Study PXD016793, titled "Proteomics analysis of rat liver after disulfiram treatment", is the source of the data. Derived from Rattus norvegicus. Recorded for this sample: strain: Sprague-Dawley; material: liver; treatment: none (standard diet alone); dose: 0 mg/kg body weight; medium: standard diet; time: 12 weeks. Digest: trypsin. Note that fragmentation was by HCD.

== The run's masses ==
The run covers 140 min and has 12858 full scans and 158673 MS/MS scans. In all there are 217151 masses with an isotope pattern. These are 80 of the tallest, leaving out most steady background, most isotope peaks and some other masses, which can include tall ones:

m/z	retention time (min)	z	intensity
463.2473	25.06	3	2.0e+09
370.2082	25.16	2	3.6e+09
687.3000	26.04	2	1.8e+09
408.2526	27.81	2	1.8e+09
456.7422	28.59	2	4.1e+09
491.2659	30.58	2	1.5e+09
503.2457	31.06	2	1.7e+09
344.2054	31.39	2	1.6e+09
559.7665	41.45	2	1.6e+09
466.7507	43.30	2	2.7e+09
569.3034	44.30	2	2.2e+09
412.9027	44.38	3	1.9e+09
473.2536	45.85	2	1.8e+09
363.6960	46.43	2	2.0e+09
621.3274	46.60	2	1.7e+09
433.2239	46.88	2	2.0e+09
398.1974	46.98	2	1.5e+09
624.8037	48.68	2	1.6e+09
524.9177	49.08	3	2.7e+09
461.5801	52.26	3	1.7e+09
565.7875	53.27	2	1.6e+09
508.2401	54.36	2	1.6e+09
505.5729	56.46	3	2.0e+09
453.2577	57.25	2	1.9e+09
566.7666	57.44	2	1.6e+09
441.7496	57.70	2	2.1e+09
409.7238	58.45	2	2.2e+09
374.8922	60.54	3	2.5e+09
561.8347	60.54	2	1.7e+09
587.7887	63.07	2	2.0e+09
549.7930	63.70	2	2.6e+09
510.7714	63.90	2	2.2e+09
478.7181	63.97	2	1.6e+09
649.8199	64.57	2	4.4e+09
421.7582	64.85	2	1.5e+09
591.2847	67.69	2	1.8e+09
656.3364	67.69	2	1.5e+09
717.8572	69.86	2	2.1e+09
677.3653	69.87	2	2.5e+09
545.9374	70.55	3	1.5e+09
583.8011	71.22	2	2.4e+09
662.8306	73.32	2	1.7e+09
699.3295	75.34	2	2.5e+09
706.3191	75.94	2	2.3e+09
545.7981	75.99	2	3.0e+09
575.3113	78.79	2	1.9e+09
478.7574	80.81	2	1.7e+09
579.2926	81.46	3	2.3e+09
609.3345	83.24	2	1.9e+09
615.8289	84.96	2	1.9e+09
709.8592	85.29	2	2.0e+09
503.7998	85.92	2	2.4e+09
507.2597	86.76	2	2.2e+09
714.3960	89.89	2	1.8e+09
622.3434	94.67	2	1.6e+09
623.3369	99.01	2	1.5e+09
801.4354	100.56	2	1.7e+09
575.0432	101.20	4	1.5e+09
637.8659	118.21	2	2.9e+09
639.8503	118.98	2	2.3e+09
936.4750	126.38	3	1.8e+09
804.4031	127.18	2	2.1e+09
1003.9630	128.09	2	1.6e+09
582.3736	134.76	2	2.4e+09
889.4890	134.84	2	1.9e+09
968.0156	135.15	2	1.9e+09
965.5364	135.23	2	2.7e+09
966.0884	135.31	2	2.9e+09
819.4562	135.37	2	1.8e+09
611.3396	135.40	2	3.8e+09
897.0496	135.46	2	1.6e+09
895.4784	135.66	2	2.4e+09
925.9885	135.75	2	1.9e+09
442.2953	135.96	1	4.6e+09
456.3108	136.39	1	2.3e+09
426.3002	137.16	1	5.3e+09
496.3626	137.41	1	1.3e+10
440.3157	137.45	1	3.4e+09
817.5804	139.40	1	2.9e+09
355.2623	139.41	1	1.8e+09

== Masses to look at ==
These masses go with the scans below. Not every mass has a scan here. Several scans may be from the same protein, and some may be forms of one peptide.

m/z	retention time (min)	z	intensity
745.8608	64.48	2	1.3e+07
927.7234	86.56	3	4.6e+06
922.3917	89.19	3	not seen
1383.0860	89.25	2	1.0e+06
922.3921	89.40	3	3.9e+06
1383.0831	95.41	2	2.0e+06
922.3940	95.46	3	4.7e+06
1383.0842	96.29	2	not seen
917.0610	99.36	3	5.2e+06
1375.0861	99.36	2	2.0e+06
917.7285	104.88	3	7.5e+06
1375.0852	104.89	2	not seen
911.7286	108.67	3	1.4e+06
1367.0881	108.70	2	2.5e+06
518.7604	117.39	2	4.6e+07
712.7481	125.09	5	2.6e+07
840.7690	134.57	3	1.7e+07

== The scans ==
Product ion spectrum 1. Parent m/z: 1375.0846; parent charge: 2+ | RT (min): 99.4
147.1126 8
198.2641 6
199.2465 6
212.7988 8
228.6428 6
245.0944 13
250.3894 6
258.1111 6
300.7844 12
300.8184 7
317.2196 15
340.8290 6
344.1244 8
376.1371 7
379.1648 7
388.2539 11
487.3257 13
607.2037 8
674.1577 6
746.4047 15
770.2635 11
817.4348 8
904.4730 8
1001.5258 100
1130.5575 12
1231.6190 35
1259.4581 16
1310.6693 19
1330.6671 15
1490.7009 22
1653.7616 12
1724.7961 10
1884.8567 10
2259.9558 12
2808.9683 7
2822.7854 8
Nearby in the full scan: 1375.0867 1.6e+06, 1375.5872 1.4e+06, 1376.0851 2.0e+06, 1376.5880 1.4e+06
Call: MTEQPM(+15.99)MC(+57.02)AYC(+57.02)VTEPSAGSDVAGIK 60% or MTEQPMM(+15.99)C(+57.02)AYC(+57.02)VTEPSAGSDVAGIK 35%
Peak identities (top candidate): 147.11: y1; 245.09: internal PM(+15.99); 317.22: y3; 344.12: b3-H2O; 376.14: internal PM(+15.99)M; 388.25: y4; 487.33: y5; 607.20: internal PM(+15.99)MC(+57.02)A; 746.40: y8; 770.26: internal PM(+15.99)MC(+57.02)AY; 817.43: y9; 904.47: y10; 1001.53: y11; 1130.56: y12; 1231.62: y13; 1259.46: b10; 1330.67: y14; 1490.70: y15; 1653.76: y16; 1724.80: y17; 1884.86: y18; 2259.96: y21

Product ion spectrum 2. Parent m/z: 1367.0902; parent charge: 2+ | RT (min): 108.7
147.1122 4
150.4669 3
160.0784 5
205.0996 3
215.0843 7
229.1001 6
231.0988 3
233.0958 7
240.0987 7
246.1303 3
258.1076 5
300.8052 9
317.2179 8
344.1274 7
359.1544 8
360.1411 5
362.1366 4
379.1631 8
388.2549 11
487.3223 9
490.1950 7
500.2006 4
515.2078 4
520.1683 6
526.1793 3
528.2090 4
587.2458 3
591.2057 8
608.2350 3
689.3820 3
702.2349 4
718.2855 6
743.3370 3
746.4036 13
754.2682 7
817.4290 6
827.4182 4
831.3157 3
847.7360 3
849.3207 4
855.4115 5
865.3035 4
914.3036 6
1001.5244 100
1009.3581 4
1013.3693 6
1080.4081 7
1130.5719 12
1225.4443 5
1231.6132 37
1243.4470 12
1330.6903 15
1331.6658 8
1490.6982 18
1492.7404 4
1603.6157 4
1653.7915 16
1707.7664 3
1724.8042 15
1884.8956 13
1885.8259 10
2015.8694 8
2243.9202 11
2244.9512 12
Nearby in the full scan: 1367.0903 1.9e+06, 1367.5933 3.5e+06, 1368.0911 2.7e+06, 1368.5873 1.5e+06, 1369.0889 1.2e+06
Call: MTEQPMMC(+57.02)AYC(+57.02)VTEPSAGSDVAGIK 99%
Peak identities: 147.11: y1; 205.10: a2; 215.08: b2-H2O; 229.10: internal PM; 231.10: internal TE; 233.10: b2; 240.10: internal EQ-H2O; 258.11: internal EQ; 317.22: y3; 344.13: b3-H2O; 359.15: internal TEQ; 360.14: internal PMM; 362.14: b3; 388.25: y4; 487.32: y5; 490.20: b4; 515.21: internal PSAGSD; 520.17: internal PMMC(+57.02); 526.18: internal MC(+57.02)AY; 587.25: b5; 591.21: internal PMMC(+57.02)A; 689.38: y7; 718.29: b6; 746.40: y8; 754.27: internal PMMC(+57.02)AY; 817.43: y9; 831.32: b7-H2O; 849.32: b7; 1001.52: y11; 1009.36: b8; 1080.41: b9; 1130.57: y12; 1225.44: b10-H2O; 1231.61: y13; 1243.45: b10; 1330.69: y14; 1490.70: y15; 1603.62: b13; 1653.79: y16; 1707.77: y17-NH3; 1724.80: y17; 2015.87: y19

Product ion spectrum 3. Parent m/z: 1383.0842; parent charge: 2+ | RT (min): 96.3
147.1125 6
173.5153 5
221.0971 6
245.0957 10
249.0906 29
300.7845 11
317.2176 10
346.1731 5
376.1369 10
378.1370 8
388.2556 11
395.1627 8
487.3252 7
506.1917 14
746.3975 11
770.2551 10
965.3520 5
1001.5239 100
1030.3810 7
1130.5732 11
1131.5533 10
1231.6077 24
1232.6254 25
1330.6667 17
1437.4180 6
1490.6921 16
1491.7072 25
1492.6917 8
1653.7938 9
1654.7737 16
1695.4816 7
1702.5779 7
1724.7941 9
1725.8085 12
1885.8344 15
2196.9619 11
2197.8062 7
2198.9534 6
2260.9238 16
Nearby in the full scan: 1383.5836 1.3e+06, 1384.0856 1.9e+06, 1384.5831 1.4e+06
Relative to scan 2, the neutral mass is about 31.99 Da heavier. Recurring here: that scan's y8, y11, y12, y13, y14, y15, y16 and y17.
Call: M(+15.99)TEQPM(+15.99)MC(+57.02)AYC(+57.02)VTEPSAGSDVAGIK 55% or M(+15.99)TEQPMM(+15.99)C(+57.02)AYC(+57.02)VTEPSAGSDVAGIK 40%
Peak identities (top candidate): 147.11: y1; 221.10: a2; 245.10: internal PM(+15.99); 249.09: b2; 317.22: y3; 376.14: internal PM(+15.99)M; 378.14: b3; 388.26: y4; 487.33: y5; 506.19: b4; 746.40: y8; 1001.52: y11; 1130.57: y12; 1231.61: y13; 1330.67: y14; 1490.69: y15; 1491.71: y15 isotope; 1653.79: y16; 1724.79: y17; 1725.81: y17 isotope

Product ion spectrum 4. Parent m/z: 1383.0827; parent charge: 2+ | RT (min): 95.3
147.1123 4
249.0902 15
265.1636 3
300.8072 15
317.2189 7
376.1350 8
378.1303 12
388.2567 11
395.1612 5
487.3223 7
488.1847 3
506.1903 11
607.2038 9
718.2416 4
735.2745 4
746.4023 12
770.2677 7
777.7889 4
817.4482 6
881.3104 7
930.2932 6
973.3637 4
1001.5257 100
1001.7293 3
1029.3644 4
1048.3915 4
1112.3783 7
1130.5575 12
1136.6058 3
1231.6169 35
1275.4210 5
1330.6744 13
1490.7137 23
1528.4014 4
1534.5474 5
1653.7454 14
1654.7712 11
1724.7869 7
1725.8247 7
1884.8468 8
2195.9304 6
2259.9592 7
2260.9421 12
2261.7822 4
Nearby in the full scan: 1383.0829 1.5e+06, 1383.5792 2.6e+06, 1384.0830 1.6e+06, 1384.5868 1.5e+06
Relative to scan 2, the neutral mass is about 31.98 Da heavier. Recurring here: scan 2's y8, y9, y11, y12, y13, y14, y15 and y17. Shifted by that mass: that scan's b7 to 881.31, b9 to 1112.38.
Call: M(+15.99)TEQPM(+15.99)MC(+57.02)AYC(+57.02)VTEPSAGSDVAGIK 50% or M(+15.99)TEQPMM(+15.99)C(+57.02)AYC(+57.02)VTEPSAGSDVAGIK 45%
Peak identities (top candidate): 147.11: y1; 249.09: b2; 317.22: y3; 376.14: internal PM(+15.99)M; 378.13: b3; 388.26: y4; 487.32: y5; 488.18: b4-H2O; 506.19: b4; 607.20: internal PM(+15.99)MC(+57.02)A; 746.40: y8; 770.27: internal PM(+15.99)MC(+57.02)AY; 817.45: y9; 881.31: b7; 1001.53: y11; 1048.39: b9-CH4SO; 1112.38: b9; 1130.56: y12; 1231.62: y13; 1330.67: y14; 1490.71: y15; 1534.55: b12; 1724.79: y17; 1884.85: y18; 2259.96: y21; 2261.78: b20-NH3

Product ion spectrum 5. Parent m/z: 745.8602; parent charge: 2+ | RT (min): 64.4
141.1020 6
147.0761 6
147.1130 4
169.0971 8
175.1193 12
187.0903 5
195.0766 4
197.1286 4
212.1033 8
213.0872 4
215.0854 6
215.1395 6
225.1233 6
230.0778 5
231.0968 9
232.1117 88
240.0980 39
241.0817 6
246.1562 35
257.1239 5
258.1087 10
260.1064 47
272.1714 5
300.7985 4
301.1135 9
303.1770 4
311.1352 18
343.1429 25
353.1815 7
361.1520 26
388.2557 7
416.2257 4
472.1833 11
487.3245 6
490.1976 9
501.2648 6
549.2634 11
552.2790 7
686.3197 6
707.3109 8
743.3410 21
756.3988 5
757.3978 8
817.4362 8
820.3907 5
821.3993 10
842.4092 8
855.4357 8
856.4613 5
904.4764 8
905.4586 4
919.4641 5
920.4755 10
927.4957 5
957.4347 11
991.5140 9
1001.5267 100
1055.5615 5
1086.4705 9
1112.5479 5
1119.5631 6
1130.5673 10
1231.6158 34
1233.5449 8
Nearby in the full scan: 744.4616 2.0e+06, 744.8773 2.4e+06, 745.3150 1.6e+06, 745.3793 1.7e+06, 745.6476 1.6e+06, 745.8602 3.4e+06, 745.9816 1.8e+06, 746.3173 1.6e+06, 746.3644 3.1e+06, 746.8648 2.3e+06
Relative to scan 2, this peptide measures about 1242.46 Da lighter. The peaks in common include that scan's y1, y4, y5, y9, y11, y12 and y13. Shifted by that mass: scan 2's b13 to 361.15 (b3 here).
Call: C(+57.02)VTEPSAGSDVAGIK 99%
Peak identities: 147.11: y1; 213.09: internal TE-H2O; 231.10: internal TE; 232.11: a2; 260.11: b2; 343.14: b3-H2O; 361.15: b3; 388.26: y4; 472.18: b4-H2O; 487.32: y5; 490.20: b4; 501.26: y11++; 817.44: y9; 904.48: y10; 1001.53: y11; 1112.55: y12-H2O; 1130.57: y12; 1231.62: y13

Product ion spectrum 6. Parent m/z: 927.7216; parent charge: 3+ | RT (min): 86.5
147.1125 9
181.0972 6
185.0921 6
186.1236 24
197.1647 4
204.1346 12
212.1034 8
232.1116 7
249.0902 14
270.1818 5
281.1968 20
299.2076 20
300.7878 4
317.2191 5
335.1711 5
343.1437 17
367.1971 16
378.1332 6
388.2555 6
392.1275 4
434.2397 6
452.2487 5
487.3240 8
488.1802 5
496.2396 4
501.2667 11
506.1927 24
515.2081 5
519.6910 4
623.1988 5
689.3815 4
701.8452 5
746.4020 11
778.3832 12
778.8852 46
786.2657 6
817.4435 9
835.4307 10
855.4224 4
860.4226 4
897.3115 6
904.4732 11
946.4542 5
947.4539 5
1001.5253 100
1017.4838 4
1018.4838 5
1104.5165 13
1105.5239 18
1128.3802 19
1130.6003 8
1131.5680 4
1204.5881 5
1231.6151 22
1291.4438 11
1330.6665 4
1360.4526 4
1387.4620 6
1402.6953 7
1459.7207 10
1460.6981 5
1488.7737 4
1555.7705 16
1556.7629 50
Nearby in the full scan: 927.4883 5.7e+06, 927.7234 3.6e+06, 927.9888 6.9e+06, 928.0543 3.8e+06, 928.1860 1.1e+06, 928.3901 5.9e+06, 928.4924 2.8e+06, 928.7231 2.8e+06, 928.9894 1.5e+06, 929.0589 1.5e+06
Against scan 2, the neutral mass is about 47.98 Da heavier. The peaks in common include that scan's y3, y4, y5, y7, y8, y9, y11 and y13. Moved by the same mass: that scan's b7 to 897.31, b9 to 1128.38, b10 to 1291.44.
Call: M(+15.99)TEQPMM(+31.99)C(+57.02)AYC(+57.02)VTEPSAGSDVAGIK 50% or M(+15.99)TEQPM(+31.99)MC(+57.02)AYC(+57.02)VTEPSAGSDVAGIK 40%
Peak identities (top candidate): 147.11: y1; 185.09: b2-CH4SO; 249.09: b2; 299.21: y3-H2O; 317.22: y3; 378.13: b3; 388.26: y4; 392.13: internal PMM(+31.99); 487.32: y5; 488.18: b4-H2O; 501.27: y11++; 506.19: b4; 515.21: internal PSAGSD; 623.20: internal PMM(+31.99)C(+57.02)A; 689.38: y7; 746.40: y8; 786.27: internal PMM(+31.99)C(+57.02)AY; 817.44: y9; 897.31: b7; 904.47: y10; 1001.53: y11; 1128.38: b9; 1231.62: y13; 1291.44: b10

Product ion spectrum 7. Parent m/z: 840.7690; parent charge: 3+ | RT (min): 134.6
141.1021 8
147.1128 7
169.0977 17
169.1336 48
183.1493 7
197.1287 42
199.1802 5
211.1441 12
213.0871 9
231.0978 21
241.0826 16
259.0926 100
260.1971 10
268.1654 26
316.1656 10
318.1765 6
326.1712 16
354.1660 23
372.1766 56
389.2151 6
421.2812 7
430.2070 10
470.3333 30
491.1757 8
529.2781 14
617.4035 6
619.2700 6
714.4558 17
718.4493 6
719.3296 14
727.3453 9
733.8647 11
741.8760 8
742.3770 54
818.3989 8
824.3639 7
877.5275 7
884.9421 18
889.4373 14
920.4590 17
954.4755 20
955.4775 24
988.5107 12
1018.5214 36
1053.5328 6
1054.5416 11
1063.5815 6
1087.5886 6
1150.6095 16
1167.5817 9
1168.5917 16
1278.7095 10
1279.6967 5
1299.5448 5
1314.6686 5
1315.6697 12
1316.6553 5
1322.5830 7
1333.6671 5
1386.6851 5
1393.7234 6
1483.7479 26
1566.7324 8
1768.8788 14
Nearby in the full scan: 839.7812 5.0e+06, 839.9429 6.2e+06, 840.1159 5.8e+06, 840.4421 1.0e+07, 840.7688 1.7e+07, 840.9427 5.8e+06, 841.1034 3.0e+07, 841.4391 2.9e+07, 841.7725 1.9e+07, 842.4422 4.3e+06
Call: EEIIPVAPDYDKSGEYPFPLIK 99%
Peak identities: 141.10: internal AP-CO; 147.11: y1; 169.10: internal AP; 169.13: internal PV-CO; 183.15: internal IP-CO; 197.13: internal PV; 211.14: internal IP; 213.09: internal PD; 231.10: a2; 241.08: b2-H2O; 259.09: b2; 260.20: y2; 268.17: internal PVA; 354.17: b3-H2O; 372.18: b3; 470.33: y4; 491.18: internal PDYD; 617.40: y5; 619.27: internal PDYDK; 714.46: y6; 884.94: y15++; 920.46: y16++; 1018.52: y18++; 1063.58: y9; 1150.61: y10; 1278.71: y11; 1768.88: y15

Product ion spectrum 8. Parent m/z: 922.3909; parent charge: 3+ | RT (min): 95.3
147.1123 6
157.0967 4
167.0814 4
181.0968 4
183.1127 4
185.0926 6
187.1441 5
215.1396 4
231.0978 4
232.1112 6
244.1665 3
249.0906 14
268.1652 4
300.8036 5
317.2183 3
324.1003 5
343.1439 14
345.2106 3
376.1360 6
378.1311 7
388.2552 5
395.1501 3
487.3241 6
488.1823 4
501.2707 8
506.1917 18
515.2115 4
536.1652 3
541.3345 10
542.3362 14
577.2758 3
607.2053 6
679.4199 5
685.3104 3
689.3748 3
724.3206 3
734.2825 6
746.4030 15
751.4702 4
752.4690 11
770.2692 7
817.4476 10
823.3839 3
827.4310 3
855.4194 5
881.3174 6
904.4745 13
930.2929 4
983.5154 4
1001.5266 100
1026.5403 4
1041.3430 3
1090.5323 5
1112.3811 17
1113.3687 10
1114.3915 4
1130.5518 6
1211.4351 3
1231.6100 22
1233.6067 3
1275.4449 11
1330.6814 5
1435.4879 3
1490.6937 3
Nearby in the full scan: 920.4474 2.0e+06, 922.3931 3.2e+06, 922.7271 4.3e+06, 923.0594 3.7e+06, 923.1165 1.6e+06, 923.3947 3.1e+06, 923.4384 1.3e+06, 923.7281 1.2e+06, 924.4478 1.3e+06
Against scan 2, the neutral mass is about 31.99 Da heavier. The peaks in common include scan 2's y7, y8, y9, y11, y12, y13, y14 and y15. Shifted by that mass: that scan's b7 to 881.32, b8 to 1041.34, b9 to 1112.38, b10 to 1275.44.
Call: M(+15.99)TEQPMM(+15.99)C(+57.02)AYC(+57.02)VTEPSAGSDVAGIK 90% or M(+15.99)TEQPM(+15.99)MC(+57.02)AYC(+57.02)VTEPSAGSDVAGIK 5%
Peak identities (top candidate): 147.11: y1; 185.09: b2-CH4SO; 231.10: internal TE; 244.17: y5++; 249.09: b2; 317.22: y3; 324.10: internal YC(+57.02); 376.14: internal PMM(+15.99); 378.13: b3; 388.26: y4; 487.32: y5; 488.18: b4-H2O; 501.27: y11++; 506.19: b4; 515.21: internal PSAGSD; 536.17: internal PMM(+15.99)C(+57.02); 607.21: internal PMM(+15.99)C(+57.02)A; 689.37: y7; 734.28: b6; 746.40: y8; 770.27: internal PMM(+15.99)C(+57.02)AY; 817.45: y9; 881.32: b7; 904.47: y10; 983.52: y11-H2O; 1001.53: y11; 1041.34: b8; 1112.38: b9; 1130.55: y12; 1231.61: y13; 1275.44: b10; 1330.68: y14; 1435.49: b11; 1490.69: y15

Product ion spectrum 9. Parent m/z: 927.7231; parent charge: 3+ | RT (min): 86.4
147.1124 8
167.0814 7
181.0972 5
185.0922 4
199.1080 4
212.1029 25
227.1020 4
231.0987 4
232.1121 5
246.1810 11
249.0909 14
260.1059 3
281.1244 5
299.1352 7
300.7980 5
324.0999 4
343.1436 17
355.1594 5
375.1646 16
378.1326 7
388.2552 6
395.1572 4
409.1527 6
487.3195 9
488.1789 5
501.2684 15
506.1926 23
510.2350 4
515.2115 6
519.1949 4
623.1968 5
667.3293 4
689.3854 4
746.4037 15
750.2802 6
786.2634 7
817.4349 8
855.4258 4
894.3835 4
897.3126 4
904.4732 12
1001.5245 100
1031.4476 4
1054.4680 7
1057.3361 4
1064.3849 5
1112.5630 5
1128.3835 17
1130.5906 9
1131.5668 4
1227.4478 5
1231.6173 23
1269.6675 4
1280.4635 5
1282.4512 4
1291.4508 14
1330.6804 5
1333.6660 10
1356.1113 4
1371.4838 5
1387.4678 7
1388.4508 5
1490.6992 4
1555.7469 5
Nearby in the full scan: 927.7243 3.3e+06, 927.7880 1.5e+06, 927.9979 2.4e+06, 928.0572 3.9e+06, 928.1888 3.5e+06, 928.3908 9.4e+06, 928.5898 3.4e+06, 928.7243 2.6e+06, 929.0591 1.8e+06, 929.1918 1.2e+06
Against scan 8, the neutral mass is about 16.00 Da heavier. Shared peaks include scan 8's y8, y9, y10, y11, y11++, y13, y14 and y15. Moved by the same mass: that scan's b7 to 897.31, b8 to 1057.34, b9 to 1128.38, b10 to 1291.45.
Call: M(+15.99)TEQPMM(+31.99)C(+57.02)AYC(+57.02)VTEPSAGSDVAGIK 50% or M(+15.99)TEQPM(+31.99)MC(+57.02)AYC(+57.02)VTEPSAGSDVAGIK 40%
Peak identities (top candidate): 147.11: y1; 185.09: b2-CH4SO; 199.11: internal EP-CO; 227.10: internal EP; 231.10: internal TE; 232.11: internal C(+57.02)V-CO; 249.09: b2; 260.11: internal C(+57.02)V; 324.10: internal YC(+57.02); 355.16: internal EQP; 378.13: b3; 388.26: y4; 487.32: y5; 488.18: b4-H2O; 501.27: y11++; 506.19: b4; 515.21: internal PSAGSD; 623.20: internal PMM(+31.99)C(+57.02)A; 689.39: y7; 746.40: y8; 786.26: internal PMM(+31.99)C(+57.02)AY; 817.43: y9; 897.31: b7; 904.47: y10; 1001.52: y11; 1057.34: b8; 1064.38: b9-CH4SO; 1112.56: y12-H2O; 1128.38: b9; 1227.45: b10-CH4SO; 1231.62: y13; 1291.45: b10; 1330.68: y14; 1490.70: y15

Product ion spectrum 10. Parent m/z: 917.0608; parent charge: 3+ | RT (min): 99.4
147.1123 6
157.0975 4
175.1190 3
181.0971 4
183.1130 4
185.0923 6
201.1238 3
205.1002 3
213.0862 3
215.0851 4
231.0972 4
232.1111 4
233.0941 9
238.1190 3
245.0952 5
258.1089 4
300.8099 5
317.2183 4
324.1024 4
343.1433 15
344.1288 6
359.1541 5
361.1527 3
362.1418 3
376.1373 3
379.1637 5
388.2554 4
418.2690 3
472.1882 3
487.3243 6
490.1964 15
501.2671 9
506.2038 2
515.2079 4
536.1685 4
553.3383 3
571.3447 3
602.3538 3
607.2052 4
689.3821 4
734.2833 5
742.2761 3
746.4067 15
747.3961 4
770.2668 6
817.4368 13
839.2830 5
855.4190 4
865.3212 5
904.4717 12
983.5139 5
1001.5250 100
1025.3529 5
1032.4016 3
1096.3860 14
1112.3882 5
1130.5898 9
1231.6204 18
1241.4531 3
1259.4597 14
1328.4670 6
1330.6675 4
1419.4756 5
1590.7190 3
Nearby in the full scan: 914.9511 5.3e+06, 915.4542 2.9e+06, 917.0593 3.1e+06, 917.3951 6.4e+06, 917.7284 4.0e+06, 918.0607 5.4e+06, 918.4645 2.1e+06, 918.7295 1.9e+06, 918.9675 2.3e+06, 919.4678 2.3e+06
Against scan 8, the neutral mass is about 15.99 Da lighter. Shared peaks include scan 8's y7, y8, y9, y10, y11, y11++, y13 and y14. Moved by the same mass: scan 8's b2 to 233.09, b3 to 362.14, b4 to 490.20, b7 to 865.32, b8 to 1025.35.
Call: MTEQPM(+15.99)MC(+57.02)AYC(+57.02)VTEPSAGSDVAGIK 90% or MTEQPMM(+15.99)C(+57.02)AYC(+57.02)VTEPSAGSDVAGIK 5%
Peak identities (top candidate): 147.11: y1; 157.10: internal PS-CO; 183.11: internal VT-H2O; 185.09: internal PS; 201.12: internal VT; 205.10: a2; 213.09: internal TE-H2O; 215.09: b2-H2O; 231.10: internal TE; 233.09: b2; 245.10: internal PM(+15.99); 258.11: internal EQ; 317.22: y3; 324.10: internal YC(+57.02); 343.14: internal C(+57.02)VT-H2O; 344.13: b3-H2O; 359.15: internal TEQ; 361.15: internal C(+57.02)VT; 362.14: b3; 376.14: internal PM(+15.99)M; 388.26: y4; 472.19: b4-H2O; 487.32: y5; 490.20: b4; 501.27: y11++; 515.21: internal PSAGSD; 536.17: internal PM(+15.99)MC(+57.02); 602.35: y6; 607.21: internal PM(+15.99)MC(+57.02)A; 689.38: y7; 734.28: b6; 746.41: y8; 770.27: internal PM(+15.99)MC(+57.02)AY; 817.44: y9; 865.32: b7; 904.47: y10; 983.51: y11-H2O; 1001.53: y11; 1025.35: b8; 1096.39: b9; 1130.59: y12; 1231.62: y13; 1241.45: b10-H2O; 1259.46: b10; 1330.67: y14; 1419.48: b11

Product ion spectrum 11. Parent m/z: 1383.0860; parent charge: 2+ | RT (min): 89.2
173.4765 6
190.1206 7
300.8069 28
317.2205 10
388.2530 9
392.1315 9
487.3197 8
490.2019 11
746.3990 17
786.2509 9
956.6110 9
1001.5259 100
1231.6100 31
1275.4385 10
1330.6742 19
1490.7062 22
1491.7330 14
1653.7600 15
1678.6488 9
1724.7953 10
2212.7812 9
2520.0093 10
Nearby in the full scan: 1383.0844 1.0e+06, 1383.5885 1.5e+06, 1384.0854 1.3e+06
Same neutral mass as scan 8, in a different charge state, but 6 min earlier. A modification may sit on another residue here, which would move the fragments between the two sites. Recurring here: that scan's y3, y4, y5, y8, y11, y13, y14 and y15.
Call: MTEQPM(+15.99)M(+15.99)C(+57.02)AYC(+57.02)VTEPSAGSDVAGIK 60% or M(+15.99)TEQPM(+15.99)MC(+57.02)AYC(+57.02)VTEPSAGSDVAGIK 20% or M(+15.99)TEQPMM(+15.99)C(+57.02)AYC(+57.02)VTEPSAGSDVAGIK 10%
Peak identities (top candidate): 317.22: y3; 388.25: y4; 392.13: internal PM(+15.99)M(+15.99); 487.32: y5; 490.20: b4; 746.40: y8; 1001.53: y11; 1231.61: y13; 1275.44: b10; 1330.67: y14; 1490.71: y15; 1653.76: y16; 1724.80: y17

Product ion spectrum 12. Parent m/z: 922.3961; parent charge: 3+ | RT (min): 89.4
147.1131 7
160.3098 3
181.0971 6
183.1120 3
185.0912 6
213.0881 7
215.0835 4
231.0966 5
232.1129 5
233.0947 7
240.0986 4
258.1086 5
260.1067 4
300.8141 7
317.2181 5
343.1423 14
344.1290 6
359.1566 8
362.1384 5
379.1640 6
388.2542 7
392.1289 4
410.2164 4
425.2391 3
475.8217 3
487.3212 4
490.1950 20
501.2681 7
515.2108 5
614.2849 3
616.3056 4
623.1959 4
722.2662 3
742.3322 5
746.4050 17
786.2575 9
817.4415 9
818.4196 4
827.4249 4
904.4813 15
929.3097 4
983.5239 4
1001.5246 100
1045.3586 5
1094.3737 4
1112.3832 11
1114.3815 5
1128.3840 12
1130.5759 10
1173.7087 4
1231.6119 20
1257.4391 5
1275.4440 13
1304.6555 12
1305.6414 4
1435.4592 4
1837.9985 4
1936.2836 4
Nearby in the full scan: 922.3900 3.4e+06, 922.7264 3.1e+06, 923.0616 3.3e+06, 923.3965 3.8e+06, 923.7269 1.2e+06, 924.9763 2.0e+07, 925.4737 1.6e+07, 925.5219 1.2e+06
Same precursor as scan 8, but 6 min earlier. A modification may sit on another residue here, which would move the fragments between the two sites. Recurring here: scan 8's y5, y8, y9, y10, y11, y11++, y12 and y13.
Call: MTEQPM(+15.99)M(+15.99)C(+57.02)AYC(+57.02)VTEPSAGSDVAGIK 70%
Peak identities: 147.11: y1; 185.09: internal PS; 213.09: internal TE-H2O; 215.08: b2-H2O; 231.10: internal TE; 232.11: internal C(+57.02)V-CO; 233.09: b2; 240.10: internal EQ-H2O; 258.11: internal EQ; 260.11: internal C(+57.02)V; 317.22: y3; 344.13: b3-H2O; 359.16: internal TEQ; 362.14: b3; 388.25: y4; 392.13: internal PM(+15.99)M(+15.99); 487.32: y5; 490.20: b4; 501.27: y11++; 515.21: internal PSAGSD; 616.31: y13++; 623.20: internal PM(+15.99)M(+15.99)C(+57.02)A; 746.41: y8; 786.26: internal PM(+15.99)M(+15.99)C(+57.02)AY; 817.44: y9; 904.48: y10; 983.52: y11-H2O; 1001.52: y11; 1094.37: b9-H2O; 1112.38: b9; 1130.58: y12; 1231.61: y13; 1257.44: b10-H2O; 1275.44: b10; 1435.46: b11

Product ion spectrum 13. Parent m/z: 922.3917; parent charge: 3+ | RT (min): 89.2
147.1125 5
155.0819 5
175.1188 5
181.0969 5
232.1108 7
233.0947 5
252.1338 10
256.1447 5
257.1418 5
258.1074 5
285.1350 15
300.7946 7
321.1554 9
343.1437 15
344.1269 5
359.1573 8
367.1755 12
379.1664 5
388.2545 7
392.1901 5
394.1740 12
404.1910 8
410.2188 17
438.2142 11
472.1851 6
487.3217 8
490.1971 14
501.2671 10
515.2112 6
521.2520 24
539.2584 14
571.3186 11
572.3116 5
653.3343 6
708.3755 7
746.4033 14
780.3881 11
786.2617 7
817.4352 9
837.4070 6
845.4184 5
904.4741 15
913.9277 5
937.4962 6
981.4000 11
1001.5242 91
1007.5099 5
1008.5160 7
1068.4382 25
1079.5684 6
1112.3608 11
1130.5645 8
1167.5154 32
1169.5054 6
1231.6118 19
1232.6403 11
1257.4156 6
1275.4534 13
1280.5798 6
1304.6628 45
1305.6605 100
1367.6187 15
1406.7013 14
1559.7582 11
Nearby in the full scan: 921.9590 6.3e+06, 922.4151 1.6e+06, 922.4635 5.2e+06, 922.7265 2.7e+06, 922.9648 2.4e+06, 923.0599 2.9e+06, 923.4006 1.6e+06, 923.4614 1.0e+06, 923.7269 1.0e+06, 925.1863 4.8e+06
The same precursor as scan 8, but 6 min earlier. A modification may sit on another residue here, which would move the fragments between the two sites. Shared peaks include that scan's y5, y8, y9, y10, y11, y11++, y12 and y13.
Call: MTEQPM(+15.99)M(+15.99)C(+57.02)AYC(+57.02)VTEPSAGSDVAGIK 99%
Peak identities: 147.11: y1; 233.09: b2; 344.13: b3-H2O; 359.16: internal TEQ; 388.25: y4; 472.19: b4-H2O; 487.32: y5; 490.20: b4; 501.27: y11++; 515.21: internal PSAGSD; 746.40: y8; 786.26: internal PM(+15.99)M(+15.99)C(+57.02)AY; 817.44: y9; 904.47: y10; 1001.52: y11; 1130.56: y12; 1231.61: y13; 1275.45: b10

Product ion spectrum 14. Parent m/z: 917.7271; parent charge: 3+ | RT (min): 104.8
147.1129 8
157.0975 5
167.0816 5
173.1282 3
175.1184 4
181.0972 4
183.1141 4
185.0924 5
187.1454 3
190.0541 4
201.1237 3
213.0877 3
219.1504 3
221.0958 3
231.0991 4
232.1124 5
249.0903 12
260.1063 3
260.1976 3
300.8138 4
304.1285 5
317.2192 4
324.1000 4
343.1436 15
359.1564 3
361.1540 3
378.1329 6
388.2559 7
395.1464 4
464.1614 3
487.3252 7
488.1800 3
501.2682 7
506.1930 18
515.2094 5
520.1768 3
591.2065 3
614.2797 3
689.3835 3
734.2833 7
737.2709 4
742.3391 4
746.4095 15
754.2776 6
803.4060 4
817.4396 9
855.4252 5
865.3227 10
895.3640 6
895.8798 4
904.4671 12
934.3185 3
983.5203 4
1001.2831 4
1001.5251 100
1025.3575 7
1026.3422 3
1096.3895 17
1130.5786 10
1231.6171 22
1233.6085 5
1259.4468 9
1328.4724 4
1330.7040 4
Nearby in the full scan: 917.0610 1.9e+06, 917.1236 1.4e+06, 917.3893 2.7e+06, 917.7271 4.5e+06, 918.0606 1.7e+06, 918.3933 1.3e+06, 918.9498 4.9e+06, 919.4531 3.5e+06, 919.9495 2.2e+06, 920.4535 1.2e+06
Call: M(+15.99)TEQPMMC(+57.02)AYC(+57.02)VTEPSAGSDVAGIK picked at isotope +2 99%
Peak identities: 147.11: y1; 173.13: internal VT-CO; 183.11: internal VT-H2O; 185.09: b2-CH4SO; 201.12: internal VT; 213.09: internal TE-H2O; 221.10: a2; 231.10: internal TE; 232.11: internal C(+57.02)V-CO; 249.09: b2; 260.11: internal C(+57.02)V; 260.20: y2; 317.22: y3; 324.10: internal YC(+57.02); 343.14: internal C(+57.02)VT-H2O; 359.16: internal TEQ; 361.15: internal C(+57.02)VT; 378.13: b3; 388.26: y4; 487.33: y5; 488.18: b4-H2O; 501.27: y11++; 506.19: b4; 515.21: internal PSAGSD; 591.21: internal PMMC(+57.02)A; 689.38: y7; 734.28: b6; 746.41: y8; 754.28: internal PMMC(+57.02)AY; 817.44: y9; 865.32: b7; 904.47: y10; 983.52: y11-H2O; 1001.53: y11; 1025.36: b8; 1096.39: b9; 1130.58: y12; 1231.62: y13; 1259.45: b10

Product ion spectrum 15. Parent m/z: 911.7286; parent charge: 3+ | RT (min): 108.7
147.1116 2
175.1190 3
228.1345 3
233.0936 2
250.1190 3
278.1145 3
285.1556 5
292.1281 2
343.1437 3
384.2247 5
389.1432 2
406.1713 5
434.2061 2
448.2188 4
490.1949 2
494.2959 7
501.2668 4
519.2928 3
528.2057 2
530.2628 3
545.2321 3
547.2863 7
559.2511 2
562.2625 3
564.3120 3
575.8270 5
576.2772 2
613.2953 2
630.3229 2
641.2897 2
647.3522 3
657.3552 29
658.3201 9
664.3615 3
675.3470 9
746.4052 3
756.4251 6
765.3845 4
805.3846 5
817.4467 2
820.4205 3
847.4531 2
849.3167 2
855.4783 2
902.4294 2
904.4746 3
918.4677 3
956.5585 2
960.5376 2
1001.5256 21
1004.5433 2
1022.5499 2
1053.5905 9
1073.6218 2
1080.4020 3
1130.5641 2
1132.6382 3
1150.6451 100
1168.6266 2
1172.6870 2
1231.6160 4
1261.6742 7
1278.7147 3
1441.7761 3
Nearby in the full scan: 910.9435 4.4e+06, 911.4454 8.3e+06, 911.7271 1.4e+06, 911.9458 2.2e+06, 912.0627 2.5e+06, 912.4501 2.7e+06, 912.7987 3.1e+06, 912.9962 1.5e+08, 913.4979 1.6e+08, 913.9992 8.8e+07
The same neutral mass as scan 2, at another charge and at about the same time. Shared peaks include scan 2's b7, b9, y1, y8, y9, y11, y12 and y13.
Call: MTEQPMMC(+57.02)AYC(+57.02)VTEPSAGSDVAGIK 90%
Peak identities: 147.11: y1; 233.09: b2; 490.19: b4; 501.27: y11++; 746.41: y8; 817.45: y9; 849.32: b7; 904.47: y10; 1001.53: y11; 1080.40: b9; 1130.56: y12; 1231.62: y13

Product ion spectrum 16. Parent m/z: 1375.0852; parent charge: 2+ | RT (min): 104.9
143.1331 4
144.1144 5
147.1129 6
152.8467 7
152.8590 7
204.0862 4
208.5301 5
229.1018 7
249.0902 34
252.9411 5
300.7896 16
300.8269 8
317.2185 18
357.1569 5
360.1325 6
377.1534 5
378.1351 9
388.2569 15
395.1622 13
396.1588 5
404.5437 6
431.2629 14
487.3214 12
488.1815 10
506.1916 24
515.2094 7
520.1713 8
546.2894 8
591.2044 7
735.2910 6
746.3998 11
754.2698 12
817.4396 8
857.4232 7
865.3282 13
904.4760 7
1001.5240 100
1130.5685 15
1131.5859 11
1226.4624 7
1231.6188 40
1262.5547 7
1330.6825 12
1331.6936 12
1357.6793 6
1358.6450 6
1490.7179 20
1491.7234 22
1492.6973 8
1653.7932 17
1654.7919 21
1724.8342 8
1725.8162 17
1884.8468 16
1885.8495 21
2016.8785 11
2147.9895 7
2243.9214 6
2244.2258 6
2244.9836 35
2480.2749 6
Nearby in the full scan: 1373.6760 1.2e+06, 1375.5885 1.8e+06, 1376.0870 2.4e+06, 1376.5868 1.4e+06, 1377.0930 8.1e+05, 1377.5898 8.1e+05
The same neutral mass as scan 10, in a different charge state, but 6 min later. A modification may sit on another residue here, which would move the fragments between the two sites. The peaks in common include that scan's y5, y8, y9, y10, y11, y12, y13 and y14.
Call: M(+15.99)TEQPMMC(+57.02)AYC(+57.02)VTEPSAGSDVAGIK 99%
Peak identities: 147.11: y1; 229.10: internal PM; 249.09: b2; 317.22: y3; 357.16: internal QPM; 378.14: b3; 388.26: y4; 487.32: y5; 488.18: b4-H2O; 506.19: b4; 515.21: internal PSAGSD; 520.17: internal PMMC(+57.02); 746.40: y8; 754.27: internal PMMC(+57.02)AY; 817.44: y9; 865.33: b7; 904.48: y10; 1001.52: y11; 1130.57: y12; 1231.62: y13; 1330.68: y14; 1331.69: y14 isotope; 1490.72: y15; 1491.72: y15 isotope; 1653.79: y16; 1654.79: y16 isotope; 1724.83: y17; 1884.85: y18; 1885.85: y18 isotope

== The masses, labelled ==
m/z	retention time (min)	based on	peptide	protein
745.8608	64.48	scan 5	C(+57.02)VTEPSAGSDVAGIK	Acadm
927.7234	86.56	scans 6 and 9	M(+15.99)TEQPMM(+31.99)C(+57.02)AYC(+57.02)VTEPSAGSDVAGIK (site uncertain)	Acadm
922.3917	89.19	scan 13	MTEQPM(+15.99)M(+15.99)C(+57.02)AYC(+57.02)VTEPSAGSDVAGIK	Acadm
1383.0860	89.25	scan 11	MTEQPM(+15.99)M(+15.99)C(+57.02)AYC(+57.02)VTEPSAGSDVAGIK (site uncertain)	Acadm
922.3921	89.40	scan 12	MTEQPM(+15.99)M(+15.99)C(+57.02)AYC(+57.02)VTEPSAGSDVAGIK (uncertain)	Acadm, if the peptide is right
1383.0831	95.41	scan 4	M(+15.99)TEQPM(+15.99)MC(+57.02)AYC(+57.02)VTEPSAGSDVAGIK (site uncertain)	Acadm
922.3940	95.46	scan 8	M(+15.99)TEQPMM(+15.99)C(+57.02)AYC(+57.02)VTEPSAGSDVAGIK (site uncertain)	Acadm
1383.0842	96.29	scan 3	M(+15.99)TEQPM(+15.99)MC(+57.02)AYC(+57.02)VTEPSAGSDVAGIK (site uncertain)	Acadm
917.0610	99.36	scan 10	MTEQPM(+15.99)MC(+57.02)AYC(+57.02)VTEPSAGSDVAGIK (site uncertain)	Acadm
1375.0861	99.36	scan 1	MTEQPM(+15.99)MC(+57.02)AYC(+57.02)VTEPSAGSDVAGIK (site uncertain)	Acadm
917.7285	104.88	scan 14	M(+15.99)TEQPMMC(+57.02)AYC(+57.02)VTEPSAGSDVAGIK picked at isotope +2	Acadm
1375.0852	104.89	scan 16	M(+15.99)TEQPMMC(+57.02)AYC(+57.02)VTEPSAGSDVAGIK	Acadm
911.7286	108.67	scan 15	MTEQPMMC(+57.02)AYC(+57.02)VTEPSAGSDVAGIK	Acadm
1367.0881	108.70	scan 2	MTEQPMMC(+57.02)AYC(+57.02)VTEPSAGSDVAGIK	Acadm
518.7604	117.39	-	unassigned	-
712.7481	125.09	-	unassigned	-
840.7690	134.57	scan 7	EEIIPVAPDYDKSGEYPFPLIK	Acadm

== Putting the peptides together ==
- Scans 1, 2, 3, 4, 5, 6, 7, 8, 9, 10, 11, 13, 14, 15 and 16: 3 peptides of Medium-chain specific acyl-CoA dehydrogenase, mitochondrial (Acadm, P08503). These scans cover residues 58-79 and 149-173 of its 421 residues. Scan 12 may belong here too.